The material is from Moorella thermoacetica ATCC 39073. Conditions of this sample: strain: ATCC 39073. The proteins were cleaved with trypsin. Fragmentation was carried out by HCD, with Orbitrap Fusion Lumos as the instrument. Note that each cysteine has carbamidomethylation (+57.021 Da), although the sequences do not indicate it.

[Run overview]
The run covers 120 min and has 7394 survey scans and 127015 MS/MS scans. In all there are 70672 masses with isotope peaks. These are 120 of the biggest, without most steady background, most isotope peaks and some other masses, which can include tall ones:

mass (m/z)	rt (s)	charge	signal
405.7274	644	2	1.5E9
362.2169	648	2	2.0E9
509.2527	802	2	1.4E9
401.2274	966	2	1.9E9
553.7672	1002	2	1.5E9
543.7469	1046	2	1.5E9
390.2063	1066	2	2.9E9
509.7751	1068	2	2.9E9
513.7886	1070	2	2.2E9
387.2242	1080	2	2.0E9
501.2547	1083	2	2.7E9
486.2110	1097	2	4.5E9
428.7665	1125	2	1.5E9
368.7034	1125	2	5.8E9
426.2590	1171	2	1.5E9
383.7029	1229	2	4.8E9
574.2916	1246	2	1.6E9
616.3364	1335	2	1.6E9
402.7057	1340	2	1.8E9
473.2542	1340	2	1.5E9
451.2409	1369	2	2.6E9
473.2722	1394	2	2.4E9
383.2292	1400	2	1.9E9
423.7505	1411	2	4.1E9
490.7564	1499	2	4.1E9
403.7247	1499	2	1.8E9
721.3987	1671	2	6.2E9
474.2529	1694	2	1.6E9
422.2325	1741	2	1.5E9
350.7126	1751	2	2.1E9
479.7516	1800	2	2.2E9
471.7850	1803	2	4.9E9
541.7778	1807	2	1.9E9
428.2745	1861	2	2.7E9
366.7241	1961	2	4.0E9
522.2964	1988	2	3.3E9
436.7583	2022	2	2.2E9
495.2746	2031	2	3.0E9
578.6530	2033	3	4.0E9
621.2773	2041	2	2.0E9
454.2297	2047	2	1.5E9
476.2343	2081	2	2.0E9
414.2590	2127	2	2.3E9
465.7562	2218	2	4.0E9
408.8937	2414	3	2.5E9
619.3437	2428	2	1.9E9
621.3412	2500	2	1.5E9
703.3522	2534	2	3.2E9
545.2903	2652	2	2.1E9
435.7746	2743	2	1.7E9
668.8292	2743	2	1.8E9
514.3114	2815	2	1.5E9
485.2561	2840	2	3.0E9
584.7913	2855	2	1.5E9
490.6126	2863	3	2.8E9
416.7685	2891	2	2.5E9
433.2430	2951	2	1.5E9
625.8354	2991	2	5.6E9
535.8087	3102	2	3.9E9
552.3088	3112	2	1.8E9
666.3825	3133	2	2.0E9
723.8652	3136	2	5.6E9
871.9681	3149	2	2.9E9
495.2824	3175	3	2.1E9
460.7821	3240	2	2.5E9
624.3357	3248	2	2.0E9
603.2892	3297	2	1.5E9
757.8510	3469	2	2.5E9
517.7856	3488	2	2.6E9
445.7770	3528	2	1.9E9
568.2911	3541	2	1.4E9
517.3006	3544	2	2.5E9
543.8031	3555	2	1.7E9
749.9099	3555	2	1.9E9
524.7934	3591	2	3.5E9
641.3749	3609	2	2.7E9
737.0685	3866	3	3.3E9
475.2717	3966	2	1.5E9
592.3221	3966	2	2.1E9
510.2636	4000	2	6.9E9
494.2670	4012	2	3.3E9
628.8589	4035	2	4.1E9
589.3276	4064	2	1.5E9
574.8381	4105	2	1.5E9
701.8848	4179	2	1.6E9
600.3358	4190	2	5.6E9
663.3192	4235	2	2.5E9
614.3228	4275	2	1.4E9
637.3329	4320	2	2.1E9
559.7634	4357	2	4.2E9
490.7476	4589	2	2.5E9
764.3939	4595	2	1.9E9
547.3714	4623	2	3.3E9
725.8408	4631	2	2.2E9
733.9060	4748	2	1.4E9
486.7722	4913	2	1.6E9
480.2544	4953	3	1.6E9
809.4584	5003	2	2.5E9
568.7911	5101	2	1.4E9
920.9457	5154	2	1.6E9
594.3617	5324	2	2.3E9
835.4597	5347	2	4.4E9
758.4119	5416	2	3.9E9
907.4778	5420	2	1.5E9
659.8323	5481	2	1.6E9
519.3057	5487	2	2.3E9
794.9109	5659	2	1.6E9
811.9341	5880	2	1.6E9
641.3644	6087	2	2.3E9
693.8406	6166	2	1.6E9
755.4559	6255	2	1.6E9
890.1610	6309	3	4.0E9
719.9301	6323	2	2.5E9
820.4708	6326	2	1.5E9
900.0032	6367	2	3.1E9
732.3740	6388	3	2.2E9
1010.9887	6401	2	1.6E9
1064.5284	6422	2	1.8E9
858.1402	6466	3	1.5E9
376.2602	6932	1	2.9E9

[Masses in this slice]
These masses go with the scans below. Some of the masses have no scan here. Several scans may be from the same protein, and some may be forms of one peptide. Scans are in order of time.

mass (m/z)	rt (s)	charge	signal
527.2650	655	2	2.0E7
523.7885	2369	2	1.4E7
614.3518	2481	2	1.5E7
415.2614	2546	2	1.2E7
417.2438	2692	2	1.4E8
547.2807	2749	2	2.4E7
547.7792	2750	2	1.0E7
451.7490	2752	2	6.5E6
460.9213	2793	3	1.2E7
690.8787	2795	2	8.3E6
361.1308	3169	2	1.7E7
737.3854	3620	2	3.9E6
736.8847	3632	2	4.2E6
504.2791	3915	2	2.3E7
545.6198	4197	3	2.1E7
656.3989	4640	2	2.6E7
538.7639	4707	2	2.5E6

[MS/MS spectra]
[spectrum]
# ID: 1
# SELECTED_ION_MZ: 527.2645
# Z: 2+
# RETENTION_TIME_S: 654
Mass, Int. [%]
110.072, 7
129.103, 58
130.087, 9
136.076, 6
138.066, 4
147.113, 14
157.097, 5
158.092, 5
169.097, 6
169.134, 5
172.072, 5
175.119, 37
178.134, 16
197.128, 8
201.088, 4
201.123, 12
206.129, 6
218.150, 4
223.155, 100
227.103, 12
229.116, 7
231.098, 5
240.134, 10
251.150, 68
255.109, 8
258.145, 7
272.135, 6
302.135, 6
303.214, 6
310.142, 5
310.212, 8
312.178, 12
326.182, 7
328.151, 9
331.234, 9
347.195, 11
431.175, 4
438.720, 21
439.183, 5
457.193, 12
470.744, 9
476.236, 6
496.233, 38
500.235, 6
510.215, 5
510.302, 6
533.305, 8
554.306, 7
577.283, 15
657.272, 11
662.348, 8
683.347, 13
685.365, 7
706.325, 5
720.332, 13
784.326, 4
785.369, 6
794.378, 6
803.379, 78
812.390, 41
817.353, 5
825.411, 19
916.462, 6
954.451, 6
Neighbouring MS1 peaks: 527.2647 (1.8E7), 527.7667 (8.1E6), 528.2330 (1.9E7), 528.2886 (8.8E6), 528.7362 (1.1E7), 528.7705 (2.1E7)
Peptide matches: {"HLPETEAEK": "99%"}
From: Amino acid ABC transporter ATP-binding protein, PAAT family (Moth_1128, Q2RJE7)
Fragment annotation:
ion	m/z
Imm-H	110.072
y1-H2O	129.103
y1-NH3	130.087
y1	147.113
a2	223.155
b2	251.150
y2-H2O	258.145
int(TEA)	302.135
int(PET-H2O)	310.142
int(PET)	328.151
y3	347.195
int(ETEA)	431.175
int(PETE)	457.193
y4	476.236
y5	577.283
int(PETEAE)	657.272
y6	706.325
y7-H2O	785.369
y7	803.379
y8	916.462

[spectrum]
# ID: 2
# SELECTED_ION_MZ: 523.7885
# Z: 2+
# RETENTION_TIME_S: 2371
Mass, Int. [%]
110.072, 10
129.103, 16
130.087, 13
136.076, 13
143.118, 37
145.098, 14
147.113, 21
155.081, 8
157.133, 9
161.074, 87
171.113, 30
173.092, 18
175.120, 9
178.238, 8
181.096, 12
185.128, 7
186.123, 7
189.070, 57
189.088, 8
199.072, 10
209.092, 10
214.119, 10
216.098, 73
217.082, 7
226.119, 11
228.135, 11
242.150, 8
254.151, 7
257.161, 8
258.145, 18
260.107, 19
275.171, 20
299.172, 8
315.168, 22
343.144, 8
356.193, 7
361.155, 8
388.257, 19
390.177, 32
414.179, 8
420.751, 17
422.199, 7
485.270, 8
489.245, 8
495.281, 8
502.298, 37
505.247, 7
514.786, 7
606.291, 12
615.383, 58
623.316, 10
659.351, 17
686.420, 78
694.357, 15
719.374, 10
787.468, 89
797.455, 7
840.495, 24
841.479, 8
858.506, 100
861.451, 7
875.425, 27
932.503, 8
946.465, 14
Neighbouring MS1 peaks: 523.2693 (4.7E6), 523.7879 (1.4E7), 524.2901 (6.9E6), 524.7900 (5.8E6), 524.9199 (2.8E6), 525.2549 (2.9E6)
Peptide matches: {"GMATALNLQK": "99%"}
From: Anti-sigma-factor antagonist (STAS) domain protein (Moth_1474, Q2RIF5)
Fragment annotation:
ion	m/z
y1-H2O	129.103
y1-NH3	130.087
int(AT-CO)	145.098
y1	147.113
int(AT-H2O)	155.081
int(AL-CO)	157.133
a2	161.074
int(AT)	173.092
int(AL)	185.128
b2	189.070
int(LN)	228.135
int(LQ)	242.150
y2-H2O	257.161
y2-NH3	258.145
b3	260.107
y2	275.171
int(ALN)	299.172
b4-H2O	343.144
int(NLQ)	356.193
b4	361.155
y3	388.257
b5-H2O	414.179
y8-H2O++	420.751
y4-NH3	485.270
y9++	495.281
y4	502.298
parent-H2O++	514.786
y5	615.383
y6	686.420
y7	787.468
y8-H2O	840.495
y8-NH3	841.479
y8	858.506

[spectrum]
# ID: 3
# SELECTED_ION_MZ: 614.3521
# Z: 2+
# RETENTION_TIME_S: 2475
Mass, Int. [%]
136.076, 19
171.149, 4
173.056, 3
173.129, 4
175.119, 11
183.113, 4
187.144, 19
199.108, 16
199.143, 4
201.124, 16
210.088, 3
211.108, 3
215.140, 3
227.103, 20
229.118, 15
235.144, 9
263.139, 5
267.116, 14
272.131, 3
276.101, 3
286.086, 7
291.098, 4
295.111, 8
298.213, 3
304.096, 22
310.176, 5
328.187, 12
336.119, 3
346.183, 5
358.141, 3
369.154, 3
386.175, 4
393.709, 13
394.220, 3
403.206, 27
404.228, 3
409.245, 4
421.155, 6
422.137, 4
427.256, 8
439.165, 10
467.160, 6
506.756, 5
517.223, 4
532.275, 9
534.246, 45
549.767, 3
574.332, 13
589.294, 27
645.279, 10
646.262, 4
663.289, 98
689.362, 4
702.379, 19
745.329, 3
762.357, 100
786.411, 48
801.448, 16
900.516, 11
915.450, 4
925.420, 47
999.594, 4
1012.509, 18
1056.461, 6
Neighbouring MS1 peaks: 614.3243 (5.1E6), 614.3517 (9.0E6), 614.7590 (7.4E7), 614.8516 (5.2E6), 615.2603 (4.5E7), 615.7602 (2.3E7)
Peptide matches: {"EVVVVIGPSGSGK": "99%"}
From: Amino acid ABC transporter ATP-binding protein, PAAT family (Moth_1128, Q2RJE7)
Fragment annotation:
ion	m/z
a2	201.124
b2-H2O	211.108
b2	229.118
b3-H2O	310.176
b3	328.187
b4-H2O	409.245
b4	427.256
y6	532.275
y7	589.294
y8	702.379
y9	801.448
y10	900.516
Further peaks fit a co-eluting peptide: GDMYVEMGGNR [z=2] - b2 173.056, y1 175.119, b3 304.096, y3 346.183, y4 403.206, b4 467.160, y5 534.246, y6 663.289, y7 762.357, y8 925.420, y9 1056.461

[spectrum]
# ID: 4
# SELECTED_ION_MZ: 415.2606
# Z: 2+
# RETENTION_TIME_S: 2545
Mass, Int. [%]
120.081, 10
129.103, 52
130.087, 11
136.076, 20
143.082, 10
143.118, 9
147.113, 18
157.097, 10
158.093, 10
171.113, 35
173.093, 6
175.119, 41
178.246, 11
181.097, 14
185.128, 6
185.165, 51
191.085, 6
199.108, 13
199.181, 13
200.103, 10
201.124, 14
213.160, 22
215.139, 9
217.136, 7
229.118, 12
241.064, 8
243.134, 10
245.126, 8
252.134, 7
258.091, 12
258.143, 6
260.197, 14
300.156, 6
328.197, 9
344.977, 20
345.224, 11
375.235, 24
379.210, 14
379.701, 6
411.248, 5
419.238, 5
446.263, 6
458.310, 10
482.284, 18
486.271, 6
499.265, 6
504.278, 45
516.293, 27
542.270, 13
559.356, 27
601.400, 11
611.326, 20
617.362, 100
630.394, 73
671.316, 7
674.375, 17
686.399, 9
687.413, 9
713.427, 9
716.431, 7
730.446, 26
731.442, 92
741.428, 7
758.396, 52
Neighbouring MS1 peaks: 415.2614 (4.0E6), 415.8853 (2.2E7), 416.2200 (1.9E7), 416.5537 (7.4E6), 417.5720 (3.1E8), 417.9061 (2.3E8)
Peptide matches: {"VLIEISR": "90%"}
From: Anti-sigma-factor antagonist (STAS) domain protein (Moth_1474, Q2RIF5)
Fragment annotation:
ion	m/z
y1-NH3	158.093
y1	175.119
a2	185.165
b2	213.160
y2-NH3	245.126
y3	375.235
y4-H2O	486.271
y4	504.278
y5	617.362
y6-NH3	713.427
y6	730.446
Further peaks fit a co-eluting peptide: VGSMIFEAHVR [z=3] - b2 157.097, y3 411.248, y4 482.284, y5 611.326, y6 758.396

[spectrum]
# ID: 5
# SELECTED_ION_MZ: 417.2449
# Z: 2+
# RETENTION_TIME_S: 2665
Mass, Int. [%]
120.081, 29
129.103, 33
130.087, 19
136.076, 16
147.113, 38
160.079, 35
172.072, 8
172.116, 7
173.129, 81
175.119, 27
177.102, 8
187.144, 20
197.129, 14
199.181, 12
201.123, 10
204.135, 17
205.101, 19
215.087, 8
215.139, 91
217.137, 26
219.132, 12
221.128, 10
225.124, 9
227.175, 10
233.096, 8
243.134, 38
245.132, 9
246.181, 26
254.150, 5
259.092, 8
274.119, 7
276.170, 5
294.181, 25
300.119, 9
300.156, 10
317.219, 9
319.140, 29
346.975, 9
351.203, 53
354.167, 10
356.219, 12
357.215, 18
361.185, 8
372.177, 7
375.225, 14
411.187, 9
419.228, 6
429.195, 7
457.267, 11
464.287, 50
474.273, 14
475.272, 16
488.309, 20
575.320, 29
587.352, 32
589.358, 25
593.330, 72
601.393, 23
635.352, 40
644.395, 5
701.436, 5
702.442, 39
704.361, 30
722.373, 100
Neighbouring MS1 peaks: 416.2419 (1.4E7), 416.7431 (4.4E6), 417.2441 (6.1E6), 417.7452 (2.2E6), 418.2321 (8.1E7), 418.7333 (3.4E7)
Peptide matches: {"MTLIEVK": "99%"}
From: Amino acid ABC transporter ATP-binding protein, PAAT family (Moth_1128, Q2RJE7)
Fragment annotation:
ion	m/z
y1-H2O	129.103
y1-NH3	130.087
y1	147.113
a2	205.101
b2-H2O	215.087
b2	233.096
y2	246.181
y3-H2O	357.215
y3	375.225
y4	488.309
y5	601.393
y6	702.442
Further peaks fit a co-eluting peptide: LEELGFK [z=2] - b2 243.134, y2 294.181, y3 351.203, b3 372.177, y4 464.287, y5 593.330, y6 722.373

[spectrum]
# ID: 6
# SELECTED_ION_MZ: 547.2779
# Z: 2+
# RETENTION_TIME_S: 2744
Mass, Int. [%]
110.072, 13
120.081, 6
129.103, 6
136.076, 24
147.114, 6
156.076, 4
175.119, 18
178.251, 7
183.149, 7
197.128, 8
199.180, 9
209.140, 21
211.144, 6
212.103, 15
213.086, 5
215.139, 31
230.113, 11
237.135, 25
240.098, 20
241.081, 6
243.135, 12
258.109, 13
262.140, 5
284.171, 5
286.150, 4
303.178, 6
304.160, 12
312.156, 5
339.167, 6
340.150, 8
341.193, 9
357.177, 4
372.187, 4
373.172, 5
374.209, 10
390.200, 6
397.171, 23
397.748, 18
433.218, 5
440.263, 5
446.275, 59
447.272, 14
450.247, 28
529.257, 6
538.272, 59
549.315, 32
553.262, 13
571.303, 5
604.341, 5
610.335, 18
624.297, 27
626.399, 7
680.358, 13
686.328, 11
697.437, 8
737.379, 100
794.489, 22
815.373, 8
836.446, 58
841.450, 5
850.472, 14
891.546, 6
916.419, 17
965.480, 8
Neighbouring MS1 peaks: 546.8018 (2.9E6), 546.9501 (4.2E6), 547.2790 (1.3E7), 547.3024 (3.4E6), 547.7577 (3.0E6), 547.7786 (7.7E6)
Peptide matches: {"QEVGMVFQR": "99%"}
From: Amino acid ABC transporter ATP-binding protein, PAAT family (Moth_1128, Q2RJE7)
Fragment annotation:
ion	m/z
Imm-F	120.081
y1	175.119
a2	230.113
b2-H2O	240.098
b2-NH3	241.081
b2	258.109
y2-NH3	286.150
y2	303.178
b3-H2O	339.167
b3-NH3	340.150
b3	357.177
b4-NH3	397.171
y3-NH3	433.218
y3	450.247
parent-H2O++	538.272
y4	549.315
y5	680.358
y6	737.379
y7	836.446
y8	965.480
Further peaks fit a co-eluting peptide: HVPIYITEDMVGHK [z=3] - y1 147.114, b2 237.135, y2 284.171, y3 341.193, y4 440.263, b4 447.272, y5 571.303, b5 610.335, y6 686.328, y7 815.373, y8 916.419

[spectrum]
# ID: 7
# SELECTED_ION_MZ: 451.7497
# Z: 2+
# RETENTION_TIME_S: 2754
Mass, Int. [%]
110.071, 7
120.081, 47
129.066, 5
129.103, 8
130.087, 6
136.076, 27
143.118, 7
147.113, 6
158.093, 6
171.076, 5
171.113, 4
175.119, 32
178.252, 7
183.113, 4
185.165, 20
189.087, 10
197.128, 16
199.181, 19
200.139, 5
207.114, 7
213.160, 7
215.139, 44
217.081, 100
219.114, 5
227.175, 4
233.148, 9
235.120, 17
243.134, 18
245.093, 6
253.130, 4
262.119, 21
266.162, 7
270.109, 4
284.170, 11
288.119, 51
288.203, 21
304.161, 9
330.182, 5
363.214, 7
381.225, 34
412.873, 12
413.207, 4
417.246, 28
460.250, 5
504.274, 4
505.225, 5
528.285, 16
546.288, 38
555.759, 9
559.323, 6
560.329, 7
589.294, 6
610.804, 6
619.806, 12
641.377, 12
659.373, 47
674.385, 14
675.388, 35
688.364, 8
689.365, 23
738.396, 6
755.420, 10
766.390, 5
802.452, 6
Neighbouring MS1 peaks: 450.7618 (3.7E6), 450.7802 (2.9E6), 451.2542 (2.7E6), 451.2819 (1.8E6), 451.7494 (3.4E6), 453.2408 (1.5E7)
Peptide matches: {"FNLFPHK": "99%"}
From: Amino acid ABC transporter ATP-binding protein, PAAT family (Moth_1128, Q2RJE7)
Fragment annotation:
ion	m/z
Imm-H	110.071
Imm-F	120.081
y1-H2O	129.103
y1-NH3	130.087
y1	147.113
b2-NH3	245.093
b2	262.119
y2-H2O	266.162
y2	284.170
y3-H2O	363.214
y3	381.225
y4	528.285
y5	641.377
y6-NH3	738.396
y6	755.420

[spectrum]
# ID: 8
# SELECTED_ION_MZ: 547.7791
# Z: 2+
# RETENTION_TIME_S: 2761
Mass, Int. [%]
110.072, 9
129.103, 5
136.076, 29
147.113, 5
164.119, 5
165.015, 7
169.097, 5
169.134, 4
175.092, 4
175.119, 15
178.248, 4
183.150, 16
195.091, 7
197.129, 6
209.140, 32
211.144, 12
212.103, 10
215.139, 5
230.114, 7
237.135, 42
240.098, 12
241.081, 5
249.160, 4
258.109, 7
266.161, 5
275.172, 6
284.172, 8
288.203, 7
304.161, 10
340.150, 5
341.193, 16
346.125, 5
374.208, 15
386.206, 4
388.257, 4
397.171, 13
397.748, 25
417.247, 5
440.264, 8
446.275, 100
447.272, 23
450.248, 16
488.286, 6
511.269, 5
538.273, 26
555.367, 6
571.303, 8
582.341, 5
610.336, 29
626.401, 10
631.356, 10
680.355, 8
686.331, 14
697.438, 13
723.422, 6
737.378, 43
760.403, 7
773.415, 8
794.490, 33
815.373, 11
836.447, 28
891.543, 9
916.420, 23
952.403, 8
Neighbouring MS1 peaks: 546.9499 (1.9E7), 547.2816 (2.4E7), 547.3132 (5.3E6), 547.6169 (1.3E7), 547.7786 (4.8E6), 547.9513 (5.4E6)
Peptide matches: {"QEVGMVFQR isolated at M+1": "99%"}
From: Amino acid ABC transporter ATP-binding protein, PAAT family (Moth_1128, Q2RJE7)
Fragment annotation:
ion	m/z
y1	175.119
a2	230.114
b2-H2O	240.098
b2-NH3	241.081
b2	258.109
b3-NH3	340.150
b4-NH3	397.171
y3	450.248
parent-H2O++	538.273
y5	680.355
y6	737.378
y7	836.447

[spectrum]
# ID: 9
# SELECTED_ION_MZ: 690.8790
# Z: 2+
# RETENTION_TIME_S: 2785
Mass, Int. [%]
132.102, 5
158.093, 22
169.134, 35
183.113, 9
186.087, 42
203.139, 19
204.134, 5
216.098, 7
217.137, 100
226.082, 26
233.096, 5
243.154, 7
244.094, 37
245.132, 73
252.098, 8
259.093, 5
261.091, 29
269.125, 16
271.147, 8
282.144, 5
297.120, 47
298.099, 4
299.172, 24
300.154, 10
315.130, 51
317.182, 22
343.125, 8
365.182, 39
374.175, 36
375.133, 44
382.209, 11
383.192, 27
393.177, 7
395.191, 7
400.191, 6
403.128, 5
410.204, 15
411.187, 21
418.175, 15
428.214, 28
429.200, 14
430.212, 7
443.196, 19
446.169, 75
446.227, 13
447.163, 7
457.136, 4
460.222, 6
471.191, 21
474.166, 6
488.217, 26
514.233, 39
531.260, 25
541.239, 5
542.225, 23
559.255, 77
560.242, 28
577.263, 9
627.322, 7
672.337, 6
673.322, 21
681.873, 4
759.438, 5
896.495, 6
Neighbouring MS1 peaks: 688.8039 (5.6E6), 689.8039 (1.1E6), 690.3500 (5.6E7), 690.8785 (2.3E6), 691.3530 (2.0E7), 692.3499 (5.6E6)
Peptide matches: {"EELLHNITGVAGK": "90%"}
From: Anti-sigma-factor antagonist (STAS) domain protein (Moth_1474, Q2RIF5)
Fragment annotation:
ion	m/z
y2	204.134
b2	259.093
parent-H2O++	681.873
y8	759.438
y9	896.495

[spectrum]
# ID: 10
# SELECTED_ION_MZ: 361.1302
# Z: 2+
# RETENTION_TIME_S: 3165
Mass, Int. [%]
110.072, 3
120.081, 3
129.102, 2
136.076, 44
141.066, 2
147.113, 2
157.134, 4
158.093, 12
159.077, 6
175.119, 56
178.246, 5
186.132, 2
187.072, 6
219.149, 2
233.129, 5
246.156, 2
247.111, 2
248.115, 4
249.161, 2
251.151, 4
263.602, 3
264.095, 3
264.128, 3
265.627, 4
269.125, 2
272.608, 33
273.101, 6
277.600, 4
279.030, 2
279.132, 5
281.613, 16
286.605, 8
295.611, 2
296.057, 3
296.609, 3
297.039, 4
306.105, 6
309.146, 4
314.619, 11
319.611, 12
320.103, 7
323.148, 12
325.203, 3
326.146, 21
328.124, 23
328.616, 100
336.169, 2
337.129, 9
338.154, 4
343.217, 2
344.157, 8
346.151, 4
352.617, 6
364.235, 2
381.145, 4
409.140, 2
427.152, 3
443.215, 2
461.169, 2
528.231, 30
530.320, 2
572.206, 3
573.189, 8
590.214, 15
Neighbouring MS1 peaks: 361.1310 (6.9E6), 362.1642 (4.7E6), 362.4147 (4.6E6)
Peptide matches: not identified

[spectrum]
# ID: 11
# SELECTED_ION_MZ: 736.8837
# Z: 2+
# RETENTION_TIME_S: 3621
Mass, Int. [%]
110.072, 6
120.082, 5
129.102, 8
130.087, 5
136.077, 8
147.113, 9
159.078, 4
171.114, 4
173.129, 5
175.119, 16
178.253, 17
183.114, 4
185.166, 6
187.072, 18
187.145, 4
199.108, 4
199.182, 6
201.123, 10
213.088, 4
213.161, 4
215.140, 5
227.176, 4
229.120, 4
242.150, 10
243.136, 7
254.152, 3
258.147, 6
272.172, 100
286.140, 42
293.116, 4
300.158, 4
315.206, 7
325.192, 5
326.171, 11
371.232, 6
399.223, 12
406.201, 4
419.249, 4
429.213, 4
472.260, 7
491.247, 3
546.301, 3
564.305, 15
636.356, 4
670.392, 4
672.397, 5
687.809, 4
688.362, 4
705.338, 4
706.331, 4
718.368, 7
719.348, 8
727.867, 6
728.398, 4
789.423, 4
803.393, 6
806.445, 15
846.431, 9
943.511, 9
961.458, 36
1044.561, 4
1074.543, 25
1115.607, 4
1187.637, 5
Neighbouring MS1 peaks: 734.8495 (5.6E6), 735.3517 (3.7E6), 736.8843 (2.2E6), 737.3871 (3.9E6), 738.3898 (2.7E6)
Peptide matches: {"GEVIIDGTSLTDPR": "99%"}
From: Amino acid ABC transporter ATP-binding protein, PAAT family (Moth_1128, Q2RJE7)
Fragment annotation:
ion	m/z
a2	159.078
int(SL-CO)	173.129
y1	175.119
int(SL-H2O)	183.114
int(VI-CO)	185.166
b2	187.072
int(LT-CO)	187.145
int(II-CO)	199.182
int(SL)	201.123
int(DP)	213.088
int(VI)	213.161
int(LT)	215.140
int(II)	227.176
int(EV)	229.120
a3	258.147
y2	272.172
b3	286.140
a4	371.232
b4	399.223
y6	688.362
y8	846.431
y9	961.458
y10	1074.543
y11	1187.637

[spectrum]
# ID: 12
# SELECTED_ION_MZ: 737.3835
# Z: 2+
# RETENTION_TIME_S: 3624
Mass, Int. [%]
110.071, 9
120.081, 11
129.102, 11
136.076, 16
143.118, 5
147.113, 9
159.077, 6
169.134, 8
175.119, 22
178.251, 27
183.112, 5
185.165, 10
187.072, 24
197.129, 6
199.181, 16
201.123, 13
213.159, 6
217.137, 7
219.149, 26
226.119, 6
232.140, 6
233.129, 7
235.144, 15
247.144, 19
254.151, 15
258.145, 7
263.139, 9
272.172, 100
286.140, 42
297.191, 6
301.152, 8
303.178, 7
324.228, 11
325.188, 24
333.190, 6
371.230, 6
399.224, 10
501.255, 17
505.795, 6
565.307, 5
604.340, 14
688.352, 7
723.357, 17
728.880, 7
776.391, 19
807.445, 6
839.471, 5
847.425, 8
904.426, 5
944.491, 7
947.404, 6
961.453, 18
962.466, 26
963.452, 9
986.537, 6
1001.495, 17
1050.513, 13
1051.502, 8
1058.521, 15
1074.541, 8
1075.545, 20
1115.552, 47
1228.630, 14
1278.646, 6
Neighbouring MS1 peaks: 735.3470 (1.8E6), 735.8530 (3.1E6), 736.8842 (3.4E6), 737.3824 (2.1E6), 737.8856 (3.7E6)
Peptide matches: {"GEVIIDGTSLTDPR isolated at M+1": "99%"}
From: Amino acid ABC transporter ATP-binding protein, PAAT family (Moth_1128, Q2RJE7)
Fragment annotation:
ion	m/z
a2	159.077
y1	175.119
b2	187.072
a3	258.145
y2	272.172
b3	286.140
a4	371.230
b4	399.224
y9	961.453
y10	1074.541
y10 iso1	1075.545

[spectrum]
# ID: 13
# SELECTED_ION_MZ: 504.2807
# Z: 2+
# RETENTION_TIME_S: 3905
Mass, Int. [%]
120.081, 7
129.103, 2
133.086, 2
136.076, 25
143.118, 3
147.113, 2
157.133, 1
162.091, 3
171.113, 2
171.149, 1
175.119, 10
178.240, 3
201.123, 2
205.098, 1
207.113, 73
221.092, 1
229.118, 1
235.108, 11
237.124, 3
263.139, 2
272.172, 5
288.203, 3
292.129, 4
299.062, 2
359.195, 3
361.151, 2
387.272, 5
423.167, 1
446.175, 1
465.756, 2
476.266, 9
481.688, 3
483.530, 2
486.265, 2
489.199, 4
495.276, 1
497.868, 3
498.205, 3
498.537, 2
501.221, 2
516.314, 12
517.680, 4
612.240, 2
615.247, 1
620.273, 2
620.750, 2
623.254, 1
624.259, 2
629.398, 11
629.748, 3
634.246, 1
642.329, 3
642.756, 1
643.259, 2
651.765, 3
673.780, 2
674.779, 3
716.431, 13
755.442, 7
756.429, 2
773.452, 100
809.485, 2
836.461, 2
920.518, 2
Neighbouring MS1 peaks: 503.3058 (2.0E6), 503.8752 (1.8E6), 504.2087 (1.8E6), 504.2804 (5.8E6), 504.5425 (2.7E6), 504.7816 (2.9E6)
Peptide matches: {"SFGSLEVLR": "99%"}
From: Amino acid ABC transporter ATP-binding protein, PAAT family (Moth_1128, Q2RJE7)
Fragment annotation:
ion	m/z
Imm-F	120.081
y1	175.119
int(SL)	201.123
int(FG)	205.098
a2	207.113
int(EV)	229.118
b2	235.108
y2	288.203
b3	292.129
b4-H2O	361.151
y3	387.272
parent-H2O++	495.276
y4	516.314
y5	629.398
y6	716.431
y7-H2O	755.442
y7-NH3	756.429
y7	773.452
y8	920.518

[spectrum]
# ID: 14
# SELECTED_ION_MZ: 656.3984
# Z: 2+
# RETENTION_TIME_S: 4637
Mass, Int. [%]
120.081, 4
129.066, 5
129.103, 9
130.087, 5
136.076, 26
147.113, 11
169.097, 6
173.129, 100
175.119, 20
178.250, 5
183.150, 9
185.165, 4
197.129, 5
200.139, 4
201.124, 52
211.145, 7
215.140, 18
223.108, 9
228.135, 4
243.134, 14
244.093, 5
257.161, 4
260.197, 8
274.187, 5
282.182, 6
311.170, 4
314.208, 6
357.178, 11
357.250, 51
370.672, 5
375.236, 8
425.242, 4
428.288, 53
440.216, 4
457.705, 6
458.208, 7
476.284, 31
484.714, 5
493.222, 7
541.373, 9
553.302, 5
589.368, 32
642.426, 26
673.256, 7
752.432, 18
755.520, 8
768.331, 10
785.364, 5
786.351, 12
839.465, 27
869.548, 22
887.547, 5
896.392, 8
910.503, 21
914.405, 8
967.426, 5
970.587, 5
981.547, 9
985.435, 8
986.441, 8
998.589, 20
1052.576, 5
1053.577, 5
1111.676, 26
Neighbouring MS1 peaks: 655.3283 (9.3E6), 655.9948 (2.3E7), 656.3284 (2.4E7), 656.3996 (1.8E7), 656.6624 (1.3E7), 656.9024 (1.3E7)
Peptide matches: {"TVLENITLAPIK": "99%"}
From: Amino acid ABC transporter ATP-binding protein, PAAT family (Moth_1128, Q2RJE7)
Fragment annotation:
ion	m/z
y1-H2O	129.103
y1-NH3	130.087
y1	147.113
int(AP)	169.097
a2	173.129
int(PI-CO)	183.150
int(IT-H2O)	197.129
int(NI-CO)	200.139
b2	201.124
int(PI)	211.145
int(IT)	215.140
int(NI)	228.135
int(LE)	243.134
int(EN)	244.093
y2	260.197
int(LAP)	282.182
b3	314.208
int(LEN)	357.178
y3	357.250
b4-H2O	425.242
y4	428.288
y5	541.373
y6	642.426
y8	869.548
y9	998.589
y10	1111.676
Further peaks fit a co-eluting peptide: EQYHDLQAAASYITTVR [z=3] - y1 175.119, y2 274.187, y3 375.236, y4 476.284, y5 589.368, b5 673.256, y6 752.432, y7 839.465, y8 910.503, b7 914.405, b8 985.435, y10 1052.576

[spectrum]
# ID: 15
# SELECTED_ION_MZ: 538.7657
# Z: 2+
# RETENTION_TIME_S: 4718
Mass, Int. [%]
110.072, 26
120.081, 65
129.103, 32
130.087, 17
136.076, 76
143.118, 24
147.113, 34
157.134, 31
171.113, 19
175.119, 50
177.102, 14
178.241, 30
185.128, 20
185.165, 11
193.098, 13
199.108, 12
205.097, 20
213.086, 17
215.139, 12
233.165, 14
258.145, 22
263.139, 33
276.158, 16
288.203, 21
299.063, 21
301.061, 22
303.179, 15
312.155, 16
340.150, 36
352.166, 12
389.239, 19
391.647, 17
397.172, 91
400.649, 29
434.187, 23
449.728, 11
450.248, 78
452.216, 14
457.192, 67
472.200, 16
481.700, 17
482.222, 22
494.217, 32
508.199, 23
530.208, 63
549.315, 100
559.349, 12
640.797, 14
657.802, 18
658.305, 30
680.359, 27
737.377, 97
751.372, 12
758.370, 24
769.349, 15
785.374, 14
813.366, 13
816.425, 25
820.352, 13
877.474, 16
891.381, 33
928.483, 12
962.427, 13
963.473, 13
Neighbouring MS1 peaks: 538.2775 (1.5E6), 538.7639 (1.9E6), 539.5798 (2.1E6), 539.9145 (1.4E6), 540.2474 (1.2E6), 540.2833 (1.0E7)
Against scan 6, this peptide measures about 17.02 Da lighter. Recurring here: that scan's y1, y2, y3, y4, y5 and y6. Moved by the same mass: that scan's b3 to 340.150.
Peptide matches: {"(-17.03)-QEVGMVFQR": "99%"}
From: Amino acid ABC transporter ATP-binding protein, PAAT family (Moth_1128, Q2RJE7)
Fragment annotation:
ion	m/z
Imm-F	120.081
y1	175.119
a2	213.086
y2	303.179
a3	312.155
b3	340.150
b4	397.172
y3	450.248
y4	549.315
y5	680.359
y6	737.377

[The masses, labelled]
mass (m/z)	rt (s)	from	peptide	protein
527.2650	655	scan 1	HLPETEAEK	Amino acid ABC transporter ATP-binding protein, PAAT family (Q2RJE7)
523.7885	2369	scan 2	GMATALNLQK	Anti-sigma-factor antagonist (STAS) domain protein (Q2RIF5)
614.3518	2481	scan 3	EVVVVIGPSGSGK	Amino acid ABC transporter ATP-binding protein, PAAT family (Q2RJE7)
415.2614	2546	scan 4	VLIEISR	Anti-sigma-factor antagonist (STAS) domain protein (Q2RIF5)
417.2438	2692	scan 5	MTLIEVK	Amino acid ABC transporter ATP-binding protein, PAAT family (Q2RJE7)
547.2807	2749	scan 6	QEVGMVFQR	Amino acid ABC transporter ATP-binding protein, PAAT family (Q2RJE7)
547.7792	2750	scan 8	QEVGMVFQR isolated at M+1	Amino acid ABC transporter ATP-binding protein, PAAT family (Q2RJE7)
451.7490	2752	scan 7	FNLFPHK	Amino acid ABC transporter ATP-binding protein, PAAT family (Q2RJE7)
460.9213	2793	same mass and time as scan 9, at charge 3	EELLHNITGVAGK	Anti-sigma-factor antagonist (STAS) domain protein (Q2RIF5)
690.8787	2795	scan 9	EELLHNITGVAGK	Anti-sigma-factor antagonist (STAS) domain protein (Q2RIF5)
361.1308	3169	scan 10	unknown	-
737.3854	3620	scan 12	GEVIIDGTSLTDPR isolated at M+1	Amino acid ABC transporter ATP-binding protein, PAAT family (Q2RJE7)
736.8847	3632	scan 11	GEVIIDGTSLTDPR	Amino acid ABC transporter ATP-binding protein, PAAT family (Q2RJE7)
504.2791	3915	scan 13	SFGSLEVLR	Amino acid ABC transporter ATP-binding protein, PAAT family (Q2RJE7)
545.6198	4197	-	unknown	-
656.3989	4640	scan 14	TVLENITLAPIK	Amino acid ABC transporter ATP-binding protein, PAAT family (Q2RJE7)
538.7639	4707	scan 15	(-17.03)-QEVGMVFQR	Amino acid ABC transporter ATP-binding protein, PAAT family (Q2RJE7)

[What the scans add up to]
- Scans 1, 3, 5, 6, 7, 8, 11, 12, 13, 14 and 15: 8 peptides of Amino acid ABC transporter ATP-binding protein, PAAT family (Moth_1128, Q2RJE7). These scans cover residues 1-7, 12-20, 30-42, 58-71, 79-106 and 109-117 of its 242 residues.
- Scans 2, 4 and 9: 3 peptides of Anti-sigma-factor antagonist (STAS) domain protein (Moth_1474, Q2RIF5). These scans cover residues 32-44, 63-69 and 100-109 of its 123 residues.